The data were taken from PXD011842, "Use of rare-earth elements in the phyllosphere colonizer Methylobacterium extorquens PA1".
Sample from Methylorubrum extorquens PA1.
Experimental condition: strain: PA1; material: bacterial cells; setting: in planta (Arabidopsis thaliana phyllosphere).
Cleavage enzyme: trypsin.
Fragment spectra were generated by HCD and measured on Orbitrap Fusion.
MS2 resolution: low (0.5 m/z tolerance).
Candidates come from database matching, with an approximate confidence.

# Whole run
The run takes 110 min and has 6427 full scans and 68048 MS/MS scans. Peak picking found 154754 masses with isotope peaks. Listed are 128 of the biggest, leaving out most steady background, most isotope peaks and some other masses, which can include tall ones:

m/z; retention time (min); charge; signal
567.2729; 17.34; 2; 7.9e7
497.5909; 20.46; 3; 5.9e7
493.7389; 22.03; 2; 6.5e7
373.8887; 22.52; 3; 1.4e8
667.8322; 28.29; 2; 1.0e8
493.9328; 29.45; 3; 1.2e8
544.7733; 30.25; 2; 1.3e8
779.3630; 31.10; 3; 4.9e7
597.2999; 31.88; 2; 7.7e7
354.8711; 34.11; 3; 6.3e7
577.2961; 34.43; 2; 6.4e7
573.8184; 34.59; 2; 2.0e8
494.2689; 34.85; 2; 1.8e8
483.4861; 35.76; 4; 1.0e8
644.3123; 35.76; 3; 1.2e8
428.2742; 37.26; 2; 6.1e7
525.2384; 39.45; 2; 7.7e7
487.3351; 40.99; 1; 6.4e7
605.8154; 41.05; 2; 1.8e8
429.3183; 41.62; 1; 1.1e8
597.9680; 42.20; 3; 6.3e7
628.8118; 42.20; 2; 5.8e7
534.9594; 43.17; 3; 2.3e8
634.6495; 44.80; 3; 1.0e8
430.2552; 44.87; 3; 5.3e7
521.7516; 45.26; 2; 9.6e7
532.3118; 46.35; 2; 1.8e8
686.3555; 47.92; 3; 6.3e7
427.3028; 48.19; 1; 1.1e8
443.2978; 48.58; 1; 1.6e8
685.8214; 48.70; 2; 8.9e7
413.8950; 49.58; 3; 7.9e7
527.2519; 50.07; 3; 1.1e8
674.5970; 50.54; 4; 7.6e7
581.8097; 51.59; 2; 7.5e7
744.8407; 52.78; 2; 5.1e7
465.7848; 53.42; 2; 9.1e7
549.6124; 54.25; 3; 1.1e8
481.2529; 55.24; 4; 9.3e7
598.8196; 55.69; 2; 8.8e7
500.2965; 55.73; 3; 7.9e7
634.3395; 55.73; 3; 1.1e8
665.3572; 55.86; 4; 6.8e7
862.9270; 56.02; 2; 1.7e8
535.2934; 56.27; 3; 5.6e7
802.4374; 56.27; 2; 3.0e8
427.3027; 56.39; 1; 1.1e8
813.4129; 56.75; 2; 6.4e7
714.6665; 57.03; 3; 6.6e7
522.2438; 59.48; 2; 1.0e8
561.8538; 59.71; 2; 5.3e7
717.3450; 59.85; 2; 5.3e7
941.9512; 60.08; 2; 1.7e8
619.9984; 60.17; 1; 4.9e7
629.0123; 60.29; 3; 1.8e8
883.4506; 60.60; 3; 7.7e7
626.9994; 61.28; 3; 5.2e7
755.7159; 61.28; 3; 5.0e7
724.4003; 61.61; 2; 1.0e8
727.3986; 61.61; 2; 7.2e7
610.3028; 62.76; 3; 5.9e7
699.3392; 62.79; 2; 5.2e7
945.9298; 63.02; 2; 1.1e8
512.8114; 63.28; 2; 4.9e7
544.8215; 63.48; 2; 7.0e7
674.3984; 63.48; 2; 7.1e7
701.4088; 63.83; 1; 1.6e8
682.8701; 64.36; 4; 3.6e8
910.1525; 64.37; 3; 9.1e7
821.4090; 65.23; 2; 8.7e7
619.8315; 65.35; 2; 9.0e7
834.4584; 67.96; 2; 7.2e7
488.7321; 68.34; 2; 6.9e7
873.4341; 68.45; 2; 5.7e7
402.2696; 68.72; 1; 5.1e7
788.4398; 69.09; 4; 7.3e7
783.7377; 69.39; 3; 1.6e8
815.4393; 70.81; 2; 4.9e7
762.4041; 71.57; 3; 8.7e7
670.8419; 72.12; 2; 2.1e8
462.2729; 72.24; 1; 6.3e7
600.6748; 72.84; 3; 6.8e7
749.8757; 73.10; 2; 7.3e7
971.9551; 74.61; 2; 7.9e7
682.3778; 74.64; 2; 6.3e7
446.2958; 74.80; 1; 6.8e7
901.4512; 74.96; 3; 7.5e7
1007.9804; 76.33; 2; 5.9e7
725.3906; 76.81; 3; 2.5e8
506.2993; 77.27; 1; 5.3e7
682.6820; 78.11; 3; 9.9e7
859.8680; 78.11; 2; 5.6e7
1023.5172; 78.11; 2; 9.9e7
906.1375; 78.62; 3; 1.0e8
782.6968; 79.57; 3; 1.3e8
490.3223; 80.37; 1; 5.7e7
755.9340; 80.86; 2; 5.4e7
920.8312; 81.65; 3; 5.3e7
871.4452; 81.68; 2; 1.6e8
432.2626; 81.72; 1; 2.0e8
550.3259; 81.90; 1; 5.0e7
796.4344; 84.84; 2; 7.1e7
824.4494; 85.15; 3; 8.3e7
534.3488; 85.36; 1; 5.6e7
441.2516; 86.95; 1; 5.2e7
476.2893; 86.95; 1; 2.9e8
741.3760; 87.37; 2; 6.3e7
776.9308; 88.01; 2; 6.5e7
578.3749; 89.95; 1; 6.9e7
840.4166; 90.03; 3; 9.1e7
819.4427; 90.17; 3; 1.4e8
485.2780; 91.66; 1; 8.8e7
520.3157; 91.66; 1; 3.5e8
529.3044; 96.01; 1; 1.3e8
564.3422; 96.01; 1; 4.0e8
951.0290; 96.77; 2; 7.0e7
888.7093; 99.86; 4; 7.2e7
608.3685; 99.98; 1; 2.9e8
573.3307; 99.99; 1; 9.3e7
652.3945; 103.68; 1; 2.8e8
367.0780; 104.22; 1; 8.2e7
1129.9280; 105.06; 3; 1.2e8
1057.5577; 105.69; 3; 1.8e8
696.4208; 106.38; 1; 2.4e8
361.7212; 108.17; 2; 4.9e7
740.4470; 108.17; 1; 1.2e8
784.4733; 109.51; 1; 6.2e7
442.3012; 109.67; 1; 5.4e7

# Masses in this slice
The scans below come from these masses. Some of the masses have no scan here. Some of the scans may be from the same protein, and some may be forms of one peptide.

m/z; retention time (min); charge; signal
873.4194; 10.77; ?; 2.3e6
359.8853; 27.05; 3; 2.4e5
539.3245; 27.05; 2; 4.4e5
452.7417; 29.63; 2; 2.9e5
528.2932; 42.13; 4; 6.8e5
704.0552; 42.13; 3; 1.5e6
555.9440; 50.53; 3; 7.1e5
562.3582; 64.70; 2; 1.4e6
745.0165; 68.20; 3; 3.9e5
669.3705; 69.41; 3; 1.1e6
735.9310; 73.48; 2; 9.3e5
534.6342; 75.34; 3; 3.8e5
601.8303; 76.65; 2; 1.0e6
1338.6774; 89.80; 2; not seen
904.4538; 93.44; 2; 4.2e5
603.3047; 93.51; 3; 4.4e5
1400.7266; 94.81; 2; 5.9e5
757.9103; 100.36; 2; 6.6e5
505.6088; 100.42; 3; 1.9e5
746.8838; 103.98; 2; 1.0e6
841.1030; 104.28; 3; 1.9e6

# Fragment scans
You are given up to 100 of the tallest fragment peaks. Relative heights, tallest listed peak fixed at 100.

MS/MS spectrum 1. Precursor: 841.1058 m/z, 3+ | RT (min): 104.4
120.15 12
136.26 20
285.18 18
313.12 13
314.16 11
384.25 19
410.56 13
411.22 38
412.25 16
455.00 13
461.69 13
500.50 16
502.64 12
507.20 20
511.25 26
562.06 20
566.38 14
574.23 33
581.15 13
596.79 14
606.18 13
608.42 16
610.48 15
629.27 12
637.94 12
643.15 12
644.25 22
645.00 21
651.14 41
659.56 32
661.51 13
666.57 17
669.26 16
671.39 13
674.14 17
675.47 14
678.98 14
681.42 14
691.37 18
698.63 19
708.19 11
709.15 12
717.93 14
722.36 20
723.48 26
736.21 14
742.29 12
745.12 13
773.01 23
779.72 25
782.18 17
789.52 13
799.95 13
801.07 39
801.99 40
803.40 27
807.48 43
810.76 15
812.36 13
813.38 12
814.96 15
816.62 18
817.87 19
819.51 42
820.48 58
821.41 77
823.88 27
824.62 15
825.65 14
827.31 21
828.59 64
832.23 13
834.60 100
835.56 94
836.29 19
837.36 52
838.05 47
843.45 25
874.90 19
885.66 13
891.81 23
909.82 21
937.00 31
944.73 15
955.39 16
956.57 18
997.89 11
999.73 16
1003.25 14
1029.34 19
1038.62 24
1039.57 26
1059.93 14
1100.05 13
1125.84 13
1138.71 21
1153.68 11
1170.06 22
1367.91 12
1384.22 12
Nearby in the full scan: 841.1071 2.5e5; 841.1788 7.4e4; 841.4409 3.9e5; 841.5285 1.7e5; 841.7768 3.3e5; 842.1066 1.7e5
ID: AAGLVDTLSGPGPFTVFAPTDAAFAK
ID confidence: fairly confident
Ions assigned: 120.15 = imm F | 723.48 = y7+ | 742.29 = y14++ or b16++ | 820.48 = y8+ | 828.59 = b9+ | 1038.62 = y10+ | 1039.57 = b12+

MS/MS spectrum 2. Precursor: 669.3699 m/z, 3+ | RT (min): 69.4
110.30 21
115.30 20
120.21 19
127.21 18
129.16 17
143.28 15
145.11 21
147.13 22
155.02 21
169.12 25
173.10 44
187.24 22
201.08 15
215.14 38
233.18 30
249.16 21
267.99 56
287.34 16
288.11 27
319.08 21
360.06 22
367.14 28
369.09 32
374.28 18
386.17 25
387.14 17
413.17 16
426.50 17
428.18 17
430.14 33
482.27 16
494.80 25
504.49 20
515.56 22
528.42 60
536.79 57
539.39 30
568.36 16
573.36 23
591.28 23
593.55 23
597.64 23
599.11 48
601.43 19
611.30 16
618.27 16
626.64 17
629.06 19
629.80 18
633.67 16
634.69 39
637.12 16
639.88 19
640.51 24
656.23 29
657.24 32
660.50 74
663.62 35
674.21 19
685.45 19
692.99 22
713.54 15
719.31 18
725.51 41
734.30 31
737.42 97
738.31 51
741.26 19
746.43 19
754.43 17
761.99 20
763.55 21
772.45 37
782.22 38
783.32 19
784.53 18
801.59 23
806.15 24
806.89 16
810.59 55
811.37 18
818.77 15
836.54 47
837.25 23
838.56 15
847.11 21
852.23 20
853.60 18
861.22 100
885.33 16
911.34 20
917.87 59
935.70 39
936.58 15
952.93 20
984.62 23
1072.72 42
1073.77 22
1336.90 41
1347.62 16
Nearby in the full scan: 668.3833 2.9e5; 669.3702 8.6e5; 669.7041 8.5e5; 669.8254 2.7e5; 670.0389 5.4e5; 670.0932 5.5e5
ID: ATLTGILTYHVVPGTYTAK
ID confidence: confident
Ions assigned: 110.30 = imm H | 129.16 = y1-H2O+ | 145.11 = a2+ | 147.13 = y1+ | 173.10 = b2+ | 482.27 = y4+ | 536.79 = y10++ or b10++ | 539.39 = b6-H2O+ | 626.64 = b12-H2O++ | 640.51 = y6+ | 663.62 = precursor-H2O+++ | 725.51 = y13++ | 737.42 = y7+ | 738.31 = y7+ M+1 | 782.22 = y14++ | 810.59 = y15++ | 836.54 = y8+ | 861.22 = y16++ | 917.87 = y17++ | 935.70 = y9+ | 936.58 = y9+ M+1 | 1072.72 = y10+ | 1073.77 = y10+ M+1 | 1336.90 = y12+

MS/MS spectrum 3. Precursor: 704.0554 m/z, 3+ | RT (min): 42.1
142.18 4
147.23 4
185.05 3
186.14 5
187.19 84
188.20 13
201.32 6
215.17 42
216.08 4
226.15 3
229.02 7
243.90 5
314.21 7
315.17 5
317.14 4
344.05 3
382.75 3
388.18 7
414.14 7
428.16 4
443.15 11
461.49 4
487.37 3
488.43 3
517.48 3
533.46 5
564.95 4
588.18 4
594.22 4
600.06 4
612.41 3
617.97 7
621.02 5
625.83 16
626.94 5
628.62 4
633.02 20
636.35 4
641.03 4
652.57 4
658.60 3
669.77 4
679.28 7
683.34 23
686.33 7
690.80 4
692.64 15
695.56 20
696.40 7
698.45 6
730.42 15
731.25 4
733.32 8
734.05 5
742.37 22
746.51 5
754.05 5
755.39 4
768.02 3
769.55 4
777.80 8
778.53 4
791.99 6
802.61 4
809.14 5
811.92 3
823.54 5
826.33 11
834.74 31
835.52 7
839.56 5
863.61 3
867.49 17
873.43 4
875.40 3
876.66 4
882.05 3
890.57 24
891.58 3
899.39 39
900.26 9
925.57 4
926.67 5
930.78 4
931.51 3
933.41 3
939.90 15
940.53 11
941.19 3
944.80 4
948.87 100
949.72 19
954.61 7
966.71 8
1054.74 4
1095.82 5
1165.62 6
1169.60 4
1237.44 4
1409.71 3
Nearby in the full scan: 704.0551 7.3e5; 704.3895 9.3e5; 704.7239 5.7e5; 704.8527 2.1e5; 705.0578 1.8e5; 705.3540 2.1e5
ID: TIVENAVNSKDHTTLVAAVK
ID confidence: confident
Ions assigned: 147.23 = y1+ | 187.19 = a2+ | 215.17 = b2+ | 314.21 = b3+ | 317.14 = y3+ | 388.18 = y4+ | 443.15 = b4+ | 487.37 = y5+ | 633.02 = y18+++ | 683.34 = y13-H2O++ or y7-H2O+ | 692.64 = y13++ | 742.37 = y14++ | 802.61 = y8+ | 834.74 = y16++ | 899.39 = y17++ | 948.87 = y18++ | 1054.74 = y10+ | 1409.71 = b13+

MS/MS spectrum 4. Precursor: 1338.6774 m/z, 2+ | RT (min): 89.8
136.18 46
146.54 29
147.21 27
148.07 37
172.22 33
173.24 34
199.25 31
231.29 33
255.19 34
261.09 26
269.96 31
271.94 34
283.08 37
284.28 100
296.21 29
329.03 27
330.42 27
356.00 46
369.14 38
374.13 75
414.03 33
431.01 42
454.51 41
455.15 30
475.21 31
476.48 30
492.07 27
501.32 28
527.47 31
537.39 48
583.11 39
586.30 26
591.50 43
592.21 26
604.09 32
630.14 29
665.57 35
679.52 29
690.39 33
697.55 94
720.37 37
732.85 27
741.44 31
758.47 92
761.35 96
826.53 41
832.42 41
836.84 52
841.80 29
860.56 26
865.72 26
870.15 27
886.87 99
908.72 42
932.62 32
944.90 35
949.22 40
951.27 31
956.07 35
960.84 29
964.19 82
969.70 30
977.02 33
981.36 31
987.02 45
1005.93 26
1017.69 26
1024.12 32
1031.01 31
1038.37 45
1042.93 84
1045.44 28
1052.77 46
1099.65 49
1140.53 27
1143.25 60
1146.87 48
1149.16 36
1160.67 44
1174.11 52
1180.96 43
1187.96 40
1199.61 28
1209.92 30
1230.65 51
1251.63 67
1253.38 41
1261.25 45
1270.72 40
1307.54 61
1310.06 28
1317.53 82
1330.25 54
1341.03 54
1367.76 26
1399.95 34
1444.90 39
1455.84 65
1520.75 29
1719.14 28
ID: AVILGQDPYPTPGDANGLAFSYVGPR at M+1
ID confidence: confident
Ions assigned: 136.18 = imm Y | 284.28 = b3+ | 329.03 = y3+ | 454.51 = b5+ | 591.50 = y5+ | 679.52 = b7-H2O+ | 697.55 = b7+ | 1140.53 = y22++ | 1251.63 = y12+ | 1253.38 = y24++ | 1520.75 = y15+ | 1719.14 = y17+

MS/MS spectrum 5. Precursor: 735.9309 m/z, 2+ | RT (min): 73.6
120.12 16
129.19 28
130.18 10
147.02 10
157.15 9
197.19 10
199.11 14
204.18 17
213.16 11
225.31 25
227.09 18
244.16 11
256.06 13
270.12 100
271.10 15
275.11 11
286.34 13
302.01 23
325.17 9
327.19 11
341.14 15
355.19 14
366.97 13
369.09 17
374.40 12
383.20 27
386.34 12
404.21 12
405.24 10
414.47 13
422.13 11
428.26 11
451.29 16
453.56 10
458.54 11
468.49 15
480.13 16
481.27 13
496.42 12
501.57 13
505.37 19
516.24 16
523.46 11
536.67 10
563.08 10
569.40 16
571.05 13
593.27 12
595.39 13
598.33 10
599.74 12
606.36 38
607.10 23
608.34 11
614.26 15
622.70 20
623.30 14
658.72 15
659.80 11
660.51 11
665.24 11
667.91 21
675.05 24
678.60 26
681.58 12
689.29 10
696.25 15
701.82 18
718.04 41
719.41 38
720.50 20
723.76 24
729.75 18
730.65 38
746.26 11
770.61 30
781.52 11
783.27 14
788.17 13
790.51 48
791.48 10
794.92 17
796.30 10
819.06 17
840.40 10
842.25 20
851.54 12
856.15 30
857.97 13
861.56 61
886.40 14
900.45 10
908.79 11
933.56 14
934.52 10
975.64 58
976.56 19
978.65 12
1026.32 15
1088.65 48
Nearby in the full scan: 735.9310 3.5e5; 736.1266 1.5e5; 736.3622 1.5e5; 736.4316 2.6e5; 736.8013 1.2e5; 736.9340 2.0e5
ID: GVLLLNAALTTEAGK
ID confidence: confident
Ions assigned: 129.19 = a2+ or y1-H2O+ | 147.02 = y1+ | 157.15 = b2+ | 204.18 = y2+ | 270.12 = b3+ | 275.11 = y3+ | 404.21 = y4+ | 496.42 = b5+ | 505.37 = y5+ | 606.36 = y6+ | 719.41 = y7+ | 720.50 = y7+ M+1 | 790.51 = y8+ | 791.48 = y8+ M+1 | 861.56 = y9+ | 975.64 = y10+ | 976.56 = y10+ M+1 | 1088.65 = y11+

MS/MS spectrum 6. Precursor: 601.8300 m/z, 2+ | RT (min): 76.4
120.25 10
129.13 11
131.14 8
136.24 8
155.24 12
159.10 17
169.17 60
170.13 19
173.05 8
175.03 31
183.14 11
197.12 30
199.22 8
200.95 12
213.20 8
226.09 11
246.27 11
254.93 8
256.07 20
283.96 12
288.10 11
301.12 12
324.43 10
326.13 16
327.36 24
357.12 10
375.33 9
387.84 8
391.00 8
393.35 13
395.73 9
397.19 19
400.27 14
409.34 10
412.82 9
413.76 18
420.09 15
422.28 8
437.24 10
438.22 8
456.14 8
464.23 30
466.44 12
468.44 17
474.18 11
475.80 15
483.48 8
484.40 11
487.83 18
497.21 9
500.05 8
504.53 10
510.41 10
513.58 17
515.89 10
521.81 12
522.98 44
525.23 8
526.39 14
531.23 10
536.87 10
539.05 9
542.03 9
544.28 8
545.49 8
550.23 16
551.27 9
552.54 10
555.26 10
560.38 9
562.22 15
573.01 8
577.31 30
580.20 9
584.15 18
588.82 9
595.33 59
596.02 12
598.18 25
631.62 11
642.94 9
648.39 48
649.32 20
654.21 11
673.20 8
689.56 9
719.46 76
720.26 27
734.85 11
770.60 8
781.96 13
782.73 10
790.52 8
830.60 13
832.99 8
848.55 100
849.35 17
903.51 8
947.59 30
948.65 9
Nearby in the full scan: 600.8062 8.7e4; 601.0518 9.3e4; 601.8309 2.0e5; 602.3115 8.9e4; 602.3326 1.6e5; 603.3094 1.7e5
ID: TGPVEAALAAFR
ID confidence: confident
Ions assigned: 131.14 = a2+ | 159.10 = b2+ | 175.03 = y1+ | 256.07 = b3+ | 393.35 = y3+ | 456.14 = a5+ | 464.23 = y4+ | 522.98 = y10++ | 555.26 = b6+ | 577.31 = y5+ | 648.39 = y6+ | 649.32 = y6+ M+1 | 719.46 = y7+ | 720.26 = y7+ M+1 | 848.55 = y8+ | 947.59 = y9+ | 948.65 = y9+ M+1

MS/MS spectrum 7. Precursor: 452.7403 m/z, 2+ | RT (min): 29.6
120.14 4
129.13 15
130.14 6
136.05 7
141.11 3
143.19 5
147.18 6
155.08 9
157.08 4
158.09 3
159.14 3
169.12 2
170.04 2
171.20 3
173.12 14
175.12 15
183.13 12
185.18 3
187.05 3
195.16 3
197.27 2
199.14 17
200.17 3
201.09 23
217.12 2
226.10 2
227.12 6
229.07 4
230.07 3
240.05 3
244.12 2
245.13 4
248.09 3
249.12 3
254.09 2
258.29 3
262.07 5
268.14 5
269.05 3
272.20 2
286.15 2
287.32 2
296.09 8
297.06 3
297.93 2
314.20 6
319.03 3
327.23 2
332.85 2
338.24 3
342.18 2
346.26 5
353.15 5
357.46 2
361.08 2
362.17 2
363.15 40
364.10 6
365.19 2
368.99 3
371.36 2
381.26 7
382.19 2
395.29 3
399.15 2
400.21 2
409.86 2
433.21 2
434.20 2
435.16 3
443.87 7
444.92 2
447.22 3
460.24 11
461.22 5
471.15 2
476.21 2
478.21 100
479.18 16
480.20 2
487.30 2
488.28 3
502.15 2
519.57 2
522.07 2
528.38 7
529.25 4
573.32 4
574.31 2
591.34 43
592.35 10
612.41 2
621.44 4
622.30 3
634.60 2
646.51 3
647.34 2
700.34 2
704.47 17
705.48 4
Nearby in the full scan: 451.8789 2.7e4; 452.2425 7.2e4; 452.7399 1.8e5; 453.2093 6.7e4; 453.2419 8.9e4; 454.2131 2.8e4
ID: EALIDTSR
ID confidence: confident
Ions assigned: 157.08 = y1-H2O+ | 173.12 = a2+ | 175.12 = y1+ | 183.13 = b2-H2O+ | 201.09 = b2+ | 244.12 = y2-H2O+ | 245.13 = y2-NH3+ | 262.07 = y2+ | 286.15 = a3+ | 296.09 = b3-H2O+ or y5++ | 314.20 = b3+ | 363.15 = y3+ | 364.10 = y3+ M+1 | 460.24 = y4-H2O+ | 478.21 = y4+ | 479.18 = y4+ M+1 | 573.32 = y5-H2O+ | 591.34 = y5+ | 592.35 = y5+ M+1 | 704.47 = y6+ | 705.48 = y6+ M+1

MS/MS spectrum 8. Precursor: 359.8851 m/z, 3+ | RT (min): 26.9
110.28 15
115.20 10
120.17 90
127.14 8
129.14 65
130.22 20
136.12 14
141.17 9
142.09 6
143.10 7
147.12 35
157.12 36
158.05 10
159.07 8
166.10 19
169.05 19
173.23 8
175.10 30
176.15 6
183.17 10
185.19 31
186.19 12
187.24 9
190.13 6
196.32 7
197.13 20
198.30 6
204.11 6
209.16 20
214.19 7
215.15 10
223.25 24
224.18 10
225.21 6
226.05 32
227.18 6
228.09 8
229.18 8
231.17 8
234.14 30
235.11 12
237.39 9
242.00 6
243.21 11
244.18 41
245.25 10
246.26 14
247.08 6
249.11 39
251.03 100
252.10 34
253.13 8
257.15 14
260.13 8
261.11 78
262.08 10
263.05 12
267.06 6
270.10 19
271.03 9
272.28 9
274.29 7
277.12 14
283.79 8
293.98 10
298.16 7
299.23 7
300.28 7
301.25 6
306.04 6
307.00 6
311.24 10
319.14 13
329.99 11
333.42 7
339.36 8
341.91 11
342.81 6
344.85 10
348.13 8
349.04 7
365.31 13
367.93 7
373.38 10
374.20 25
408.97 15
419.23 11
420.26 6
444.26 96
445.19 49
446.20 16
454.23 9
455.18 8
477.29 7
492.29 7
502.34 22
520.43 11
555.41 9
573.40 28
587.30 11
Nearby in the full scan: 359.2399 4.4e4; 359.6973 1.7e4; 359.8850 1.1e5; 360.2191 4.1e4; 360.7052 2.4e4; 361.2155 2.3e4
ID: LHPATLAINK
ID confidence: confident
Ions assigned: 129.14 = y1-H2O+ | 147.12 = y1+ | 251.03 = b2+ | 261.11 = y2+ | 348.13 = b3+ | 374.20 = y3+ | 419.23 = b4+ | 445.19 = y4+ | 446.20 = y4+ M+1

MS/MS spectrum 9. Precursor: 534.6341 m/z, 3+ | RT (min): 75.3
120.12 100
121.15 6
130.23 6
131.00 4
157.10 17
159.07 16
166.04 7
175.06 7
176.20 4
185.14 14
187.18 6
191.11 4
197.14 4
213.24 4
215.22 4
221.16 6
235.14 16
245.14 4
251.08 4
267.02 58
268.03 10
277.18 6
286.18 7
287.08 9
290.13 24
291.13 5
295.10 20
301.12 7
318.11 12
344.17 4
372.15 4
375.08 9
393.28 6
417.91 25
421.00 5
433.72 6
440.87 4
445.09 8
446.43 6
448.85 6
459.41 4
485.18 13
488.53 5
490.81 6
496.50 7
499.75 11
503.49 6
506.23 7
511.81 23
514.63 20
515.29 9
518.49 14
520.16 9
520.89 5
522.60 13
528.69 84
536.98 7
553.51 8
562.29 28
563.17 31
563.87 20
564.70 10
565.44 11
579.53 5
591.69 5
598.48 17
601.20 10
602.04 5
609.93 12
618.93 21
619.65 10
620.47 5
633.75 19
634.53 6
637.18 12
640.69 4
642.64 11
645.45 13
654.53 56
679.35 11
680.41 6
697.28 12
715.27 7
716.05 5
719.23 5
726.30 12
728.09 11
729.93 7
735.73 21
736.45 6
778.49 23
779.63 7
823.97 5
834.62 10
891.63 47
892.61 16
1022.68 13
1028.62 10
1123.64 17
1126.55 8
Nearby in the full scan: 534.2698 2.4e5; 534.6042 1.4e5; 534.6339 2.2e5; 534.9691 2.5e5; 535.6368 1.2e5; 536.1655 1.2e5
ID: FFALTMGHVLIAGPK
ID confidence: confident
Ions assigned: 120.12 = imm F | 267.02 = a2+ | 277.18 = b2-H2O+ | 295.10 = b2+ | 301.12 = y3+ | 372.15 = y4+ | 417.91 = y8++ | 446.43 = y9++ | 485.18 = y5+ | 511.81 = y10++ | 528.69 = precursor-H2O+++ | 562.29 = y11++ or b5-H2O+ | 598.48 = y6+ | 618.93 = y12++ | 642.64 = b12-H2O++ | 654.53 = y13++ | 728.09 = y14++ | 834.62 = y8+ | 891.63 = y9+ | 892.61 = y9+ M+1 | 1022.68 = y10+ | 1123.64 = y11+

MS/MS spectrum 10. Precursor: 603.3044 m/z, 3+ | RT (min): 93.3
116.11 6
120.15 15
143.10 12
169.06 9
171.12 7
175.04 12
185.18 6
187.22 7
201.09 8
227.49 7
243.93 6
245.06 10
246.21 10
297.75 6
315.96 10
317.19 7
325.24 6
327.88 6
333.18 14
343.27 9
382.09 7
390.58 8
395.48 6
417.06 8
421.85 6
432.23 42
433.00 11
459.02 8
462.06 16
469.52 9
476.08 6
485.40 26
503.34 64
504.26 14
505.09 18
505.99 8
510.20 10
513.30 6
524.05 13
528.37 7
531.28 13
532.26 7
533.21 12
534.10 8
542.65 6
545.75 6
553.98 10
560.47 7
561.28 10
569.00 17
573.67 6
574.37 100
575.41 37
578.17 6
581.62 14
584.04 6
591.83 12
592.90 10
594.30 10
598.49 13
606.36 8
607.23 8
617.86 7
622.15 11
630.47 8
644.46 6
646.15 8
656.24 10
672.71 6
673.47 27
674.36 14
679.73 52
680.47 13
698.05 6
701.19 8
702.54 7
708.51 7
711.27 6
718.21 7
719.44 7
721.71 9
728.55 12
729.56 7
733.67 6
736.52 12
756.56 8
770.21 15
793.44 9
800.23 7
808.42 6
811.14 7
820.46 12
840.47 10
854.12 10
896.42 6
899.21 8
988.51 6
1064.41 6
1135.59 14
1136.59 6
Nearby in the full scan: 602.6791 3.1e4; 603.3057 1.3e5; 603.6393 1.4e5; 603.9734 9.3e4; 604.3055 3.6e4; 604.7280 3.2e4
ID: FGWSQLTDEAVAAVSAR
ID confidence: confident
Ions assigned: 120.15 = imm F | 175.04 = y1+ | 246.21 = y2+ | 333.18 = y3+ | 432.23 = y4+ | 503.34 = y5+ | 504.26 = y5+ M+1 | 574.37 = y6+ | 575.41 = y6+ M+1 | 606.36 = b5+ | 617.86 = b11++ | 673.47 = y7+ | 674.36 = y7+ M+1 | 679.73 = b13-H2O++ | 793.44 = y15-H2O++ | 808.42 = b16-H2O++ | 820.46 = b7+ | 988.51 = y10+ | 1064.41 = b9+ | 1135.59 = b10+ | 1136.59 = b10+ M+1

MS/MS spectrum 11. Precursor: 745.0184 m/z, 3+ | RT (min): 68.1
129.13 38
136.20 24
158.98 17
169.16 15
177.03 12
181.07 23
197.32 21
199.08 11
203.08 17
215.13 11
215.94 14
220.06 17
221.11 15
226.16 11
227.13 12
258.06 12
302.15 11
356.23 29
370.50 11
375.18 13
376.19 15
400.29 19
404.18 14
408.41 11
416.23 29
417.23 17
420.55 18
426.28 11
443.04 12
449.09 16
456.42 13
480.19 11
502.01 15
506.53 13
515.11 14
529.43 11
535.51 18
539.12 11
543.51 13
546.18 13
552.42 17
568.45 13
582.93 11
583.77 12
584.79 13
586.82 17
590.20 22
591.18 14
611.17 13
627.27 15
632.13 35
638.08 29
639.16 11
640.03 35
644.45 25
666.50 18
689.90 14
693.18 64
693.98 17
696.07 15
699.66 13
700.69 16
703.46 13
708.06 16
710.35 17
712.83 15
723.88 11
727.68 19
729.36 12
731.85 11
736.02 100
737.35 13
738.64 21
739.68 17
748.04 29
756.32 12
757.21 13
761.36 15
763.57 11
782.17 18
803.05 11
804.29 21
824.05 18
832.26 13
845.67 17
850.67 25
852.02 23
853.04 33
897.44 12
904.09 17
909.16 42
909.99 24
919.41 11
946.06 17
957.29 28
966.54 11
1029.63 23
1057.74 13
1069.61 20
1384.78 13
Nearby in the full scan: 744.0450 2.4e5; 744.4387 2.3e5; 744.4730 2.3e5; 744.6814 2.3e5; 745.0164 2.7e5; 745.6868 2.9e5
ID: unidentified

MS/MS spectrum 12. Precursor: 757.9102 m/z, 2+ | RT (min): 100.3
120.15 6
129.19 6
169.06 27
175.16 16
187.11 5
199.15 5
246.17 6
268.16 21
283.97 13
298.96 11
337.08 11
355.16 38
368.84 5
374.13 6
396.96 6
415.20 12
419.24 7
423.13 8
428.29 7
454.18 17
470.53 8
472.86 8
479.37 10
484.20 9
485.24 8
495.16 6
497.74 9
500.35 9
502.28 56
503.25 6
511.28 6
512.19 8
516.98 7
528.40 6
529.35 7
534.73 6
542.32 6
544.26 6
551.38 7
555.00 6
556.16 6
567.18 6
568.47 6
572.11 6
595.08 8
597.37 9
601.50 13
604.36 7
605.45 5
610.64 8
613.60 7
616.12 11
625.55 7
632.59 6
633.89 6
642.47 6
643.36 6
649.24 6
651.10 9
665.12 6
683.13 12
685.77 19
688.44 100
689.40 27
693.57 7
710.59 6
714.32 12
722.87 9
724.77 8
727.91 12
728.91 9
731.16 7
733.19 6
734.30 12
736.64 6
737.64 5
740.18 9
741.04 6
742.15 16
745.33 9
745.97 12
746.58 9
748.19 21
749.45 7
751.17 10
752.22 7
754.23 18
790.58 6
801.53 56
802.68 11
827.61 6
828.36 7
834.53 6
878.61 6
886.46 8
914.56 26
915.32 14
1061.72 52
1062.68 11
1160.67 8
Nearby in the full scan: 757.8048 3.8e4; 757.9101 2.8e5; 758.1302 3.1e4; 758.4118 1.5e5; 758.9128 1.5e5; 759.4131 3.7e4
ID: DAPAVFLLWGAQAR
ID confidence: confident
Ions assigned: 120.15 = imm F | 169.06 = b2-H2O+ | 175.16 = y1+ | 187.11 = b2+ | 246.17 = y2+ | 283.97 = b3+ | 337.08 = b4-H2O+ | 355.16 = b4+ | 374.13 = y3+ | 428.29 = y4-NH3+ | 454.18 = b5+ | 484.20 = y5-H2O+ | 502.28 = y5+ | 503.25 = y5+ M+1 | 601.50 = b6+ | 688.44 = y6+ | 689.40 = y6+ M+1 | 714.32 = b7+ | 801.53 = y7+ | 802.68 = y7+ M+1 | 827.61 = b8+ | 914.56 = y8+ | 1061.72 = y9+ | 1062.68 = y9+ M+1 | 1160.67 = y10+

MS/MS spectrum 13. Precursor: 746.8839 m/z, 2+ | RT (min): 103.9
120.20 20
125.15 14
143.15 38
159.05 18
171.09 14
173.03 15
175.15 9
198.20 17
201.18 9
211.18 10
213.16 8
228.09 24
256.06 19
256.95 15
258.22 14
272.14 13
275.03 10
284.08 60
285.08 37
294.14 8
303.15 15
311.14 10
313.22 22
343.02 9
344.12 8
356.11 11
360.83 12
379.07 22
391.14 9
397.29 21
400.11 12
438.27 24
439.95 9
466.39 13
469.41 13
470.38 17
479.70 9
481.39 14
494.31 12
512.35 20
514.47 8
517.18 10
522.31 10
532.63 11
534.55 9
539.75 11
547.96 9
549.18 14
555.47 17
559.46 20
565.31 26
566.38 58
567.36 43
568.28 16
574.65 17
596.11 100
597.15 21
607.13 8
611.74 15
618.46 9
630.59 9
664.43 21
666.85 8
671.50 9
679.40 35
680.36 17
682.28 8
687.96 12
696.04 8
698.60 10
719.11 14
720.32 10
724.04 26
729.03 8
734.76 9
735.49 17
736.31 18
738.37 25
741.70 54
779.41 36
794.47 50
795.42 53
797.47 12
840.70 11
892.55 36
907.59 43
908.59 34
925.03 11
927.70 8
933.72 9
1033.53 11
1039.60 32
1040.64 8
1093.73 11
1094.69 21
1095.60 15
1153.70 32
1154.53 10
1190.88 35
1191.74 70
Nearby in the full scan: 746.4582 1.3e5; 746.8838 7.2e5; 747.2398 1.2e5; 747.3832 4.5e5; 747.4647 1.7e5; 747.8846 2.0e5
ID: ASGSPWLDLPFFR
ID confidence: confident
Ions assigned: 120.20 = imm F | 175.15 = y1+ | 198.20 = b3-H2O+ | 303.15 = b4+ | 400.11 = b5+ | 469.41 = y3+ | 566.38 = y4+ | 596.11 = y9++ | 679.40 = y5+ | 680.36 = y5+ M+1 | 794.47 = y6+ | 907.59 = y7+ | 1093.73 = y8+ | 1153.70 = b11-H2O+ | 1154.53 = b11-H2O+ M+1 | 1190.88 = y9+

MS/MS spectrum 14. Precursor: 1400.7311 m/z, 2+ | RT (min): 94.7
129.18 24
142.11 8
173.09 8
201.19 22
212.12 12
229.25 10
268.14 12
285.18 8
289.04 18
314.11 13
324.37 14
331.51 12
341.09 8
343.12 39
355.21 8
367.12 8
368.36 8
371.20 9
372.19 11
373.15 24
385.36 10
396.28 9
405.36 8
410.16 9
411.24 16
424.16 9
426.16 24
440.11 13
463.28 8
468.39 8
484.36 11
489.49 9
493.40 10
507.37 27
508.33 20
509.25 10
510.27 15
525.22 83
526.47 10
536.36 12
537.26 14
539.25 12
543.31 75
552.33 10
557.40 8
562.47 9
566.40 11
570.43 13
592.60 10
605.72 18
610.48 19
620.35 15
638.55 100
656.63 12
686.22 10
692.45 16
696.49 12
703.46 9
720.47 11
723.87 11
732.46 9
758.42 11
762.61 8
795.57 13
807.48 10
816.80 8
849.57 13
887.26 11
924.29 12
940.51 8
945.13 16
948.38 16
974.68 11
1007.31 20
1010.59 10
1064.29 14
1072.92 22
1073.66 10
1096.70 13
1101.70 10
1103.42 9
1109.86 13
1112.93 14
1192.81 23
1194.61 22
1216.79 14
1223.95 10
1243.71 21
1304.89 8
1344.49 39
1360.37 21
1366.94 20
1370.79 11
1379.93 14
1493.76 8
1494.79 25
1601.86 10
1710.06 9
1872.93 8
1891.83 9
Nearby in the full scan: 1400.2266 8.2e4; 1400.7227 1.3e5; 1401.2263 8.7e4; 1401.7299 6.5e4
ID: unidentified

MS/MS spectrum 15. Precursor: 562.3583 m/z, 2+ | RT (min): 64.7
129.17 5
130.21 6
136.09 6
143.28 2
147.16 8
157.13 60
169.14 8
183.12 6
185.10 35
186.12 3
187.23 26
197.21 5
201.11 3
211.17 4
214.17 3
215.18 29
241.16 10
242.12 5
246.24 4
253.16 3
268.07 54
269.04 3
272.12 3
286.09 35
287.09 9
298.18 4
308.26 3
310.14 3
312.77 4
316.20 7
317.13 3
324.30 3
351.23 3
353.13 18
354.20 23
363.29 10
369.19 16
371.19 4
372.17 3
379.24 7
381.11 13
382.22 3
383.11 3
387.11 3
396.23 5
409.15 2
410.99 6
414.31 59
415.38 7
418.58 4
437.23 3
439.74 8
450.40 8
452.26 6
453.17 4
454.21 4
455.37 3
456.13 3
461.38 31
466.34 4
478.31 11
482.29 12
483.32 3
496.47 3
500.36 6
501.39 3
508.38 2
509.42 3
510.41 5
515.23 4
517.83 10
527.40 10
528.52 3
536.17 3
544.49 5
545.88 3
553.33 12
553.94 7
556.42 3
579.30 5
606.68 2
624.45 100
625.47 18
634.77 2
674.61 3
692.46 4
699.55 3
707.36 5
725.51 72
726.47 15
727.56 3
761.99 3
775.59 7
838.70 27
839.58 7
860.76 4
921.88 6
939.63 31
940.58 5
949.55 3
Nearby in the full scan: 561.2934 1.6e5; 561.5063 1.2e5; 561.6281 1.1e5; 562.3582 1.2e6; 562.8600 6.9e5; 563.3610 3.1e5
ID: ALTLTPLPAVK
ID confidence: confident
Ions assigned: 129.17 = y1-H2O+ | 147.16 = y1+ | 157.13 = a2+ | 185.10 = b2+ | 246.24 = y2+ | 286.09 = b3+ | 363.29 = y7++ | 414.31 = y4+ | 415.38 = y4+ M+1 | 482.29 = b5-H2O+ | 483.32 = b5-H2O+ M+1 | 500.36 = b5+ | 510.41 = y5-NH3+ | 517.83 = y10-H2O++ | 527.40 = y5+ | 528.52 = y5+ M+1 | 553.33 = precursor-H2O++ | 624.45 = y6+ | 625.47 = y6+ M+1 | 692.46 = b7-H2O+ | 725.51 = y7+ | 726.47 = y7+ M+1 | 838.70 = y8+ | 839.58 = y8+ M+1 | 939.63 = y9+ | 940.58 = y9+ M+1

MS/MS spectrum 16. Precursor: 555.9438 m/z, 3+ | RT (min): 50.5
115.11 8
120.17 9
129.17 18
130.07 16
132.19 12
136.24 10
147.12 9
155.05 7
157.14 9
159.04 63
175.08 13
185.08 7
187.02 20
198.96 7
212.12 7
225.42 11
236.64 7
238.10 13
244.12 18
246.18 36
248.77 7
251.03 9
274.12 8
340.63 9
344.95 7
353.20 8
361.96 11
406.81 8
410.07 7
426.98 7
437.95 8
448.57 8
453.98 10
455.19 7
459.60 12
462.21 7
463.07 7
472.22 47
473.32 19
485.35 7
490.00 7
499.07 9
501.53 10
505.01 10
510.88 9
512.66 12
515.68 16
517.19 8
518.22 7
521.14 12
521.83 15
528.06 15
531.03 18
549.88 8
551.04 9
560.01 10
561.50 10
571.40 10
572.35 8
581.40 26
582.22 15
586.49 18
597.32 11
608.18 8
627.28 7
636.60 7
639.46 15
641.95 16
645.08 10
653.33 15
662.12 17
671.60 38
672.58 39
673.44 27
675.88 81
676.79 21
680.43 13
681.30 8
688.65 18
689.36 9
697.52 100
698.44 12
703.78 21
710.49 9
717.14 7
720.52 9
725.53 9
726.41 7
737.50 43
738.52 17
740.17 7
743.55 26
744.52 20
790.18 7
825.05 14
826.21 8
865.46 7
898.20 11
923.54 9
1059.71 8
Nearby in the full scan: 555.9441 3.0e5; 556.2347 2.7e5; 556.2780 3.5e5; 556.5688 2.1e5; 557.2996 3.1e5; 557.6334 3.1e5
ID: HSGAPMVGWATVPAER
ID confidence: confident
Ions assigned: 159.04 = imm W | 353.20 = b4+ | 472.22 = y4+ | 473.32 = y4+ M+1 | 571.40 = y5+ | 581.40 = b6+ | 672.58 = y6+ | 680.43 = b7+ | 681.30 = b7+ M+1 | 725.53 = y7-H2O+ | 737.50 = b8+ | 738.52 = b8+ M+1 | 743.55 = y7+ | 923.54 = b9+

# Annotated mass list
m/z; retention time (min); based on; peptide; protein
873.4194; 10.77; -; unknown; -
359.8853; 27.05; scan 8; LHPATLAINK; rfbA
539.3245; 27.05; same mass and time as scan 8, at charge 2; LHPATLAINK; rfbA
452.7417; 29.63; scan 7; EALIDTSR; ung
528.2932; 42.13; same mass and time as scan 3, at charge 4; TIVENAVNSKDHTTLVAAVK; Fasciclin domain-containing protein (A0AAX3WFJ7)
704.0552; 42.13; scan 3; TIVENAVNSKDHTTLVAAVK; Fasciclin domain-containing protein (A0AAX3WFJ7)
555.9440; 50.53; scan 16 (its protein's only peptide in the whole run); HSGAPMVGWATVPAER; Aldehyde-activating protein (A0A1S1P6S5) (rests on one peptide)
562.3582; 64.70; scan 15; ALTLTPLPAVK; ung
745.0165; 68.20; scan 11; unknown; -
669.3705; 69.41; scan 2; ATLTGILTYHVVPGTYTAK; Fasciclin domain-containing protein (A0AAX3WFJ7)
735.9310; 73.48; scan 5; GVLLLNAALTTEAGK; ung
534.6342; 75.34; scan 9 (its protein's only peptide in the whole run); FFALTMGHVLIAGPK; dmrA (rests on one peptide)
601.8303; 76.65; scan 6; TGPVEAALAAFR; ung
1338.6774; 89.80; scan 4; AVILGQDPYPTPGDANGLAFSYVGPR at M+1; ung
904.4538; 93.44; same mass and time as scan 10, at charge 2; FGWSQLTDEAVAAVSAR; ung
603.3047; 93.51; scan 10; FGWSQLTDEAVAAVSAR; ung
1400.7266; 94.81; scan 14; unknown; -
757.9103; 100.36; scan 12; DAPAVFLLWGAQAR; ung
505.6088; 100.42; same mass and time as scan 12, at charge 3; DAPAVFLLWGAQAR; ung
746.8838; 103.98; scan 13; ASGSPWLDLPFFR; ung
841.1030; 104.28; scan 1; AAGLVDTLSGPGPFTVFAPTDAAFAK; Fasciclin domain-containing protein (A0AAX3WFJ7)

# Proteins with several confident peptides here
- Scans 1, 2 and 3: 3 peptides of Fasciclin domain-containing protein (KEC54_20450, A0AAX3WFJ7, Methylorubrum extorquens). These scans cover residues 46-91 and 107-125 of its 190 residues.
- Scans 4, 5, 6, 7, 10, 12, 13 and 15: 8 peptides of Uracil-DNA glycosylase (ung, A0AAX3WMC2, Methylorubrum extorquens). These scans cover residues 2-26, 57-93, 127-141, 148-178 and 181-188 of its 234 residues.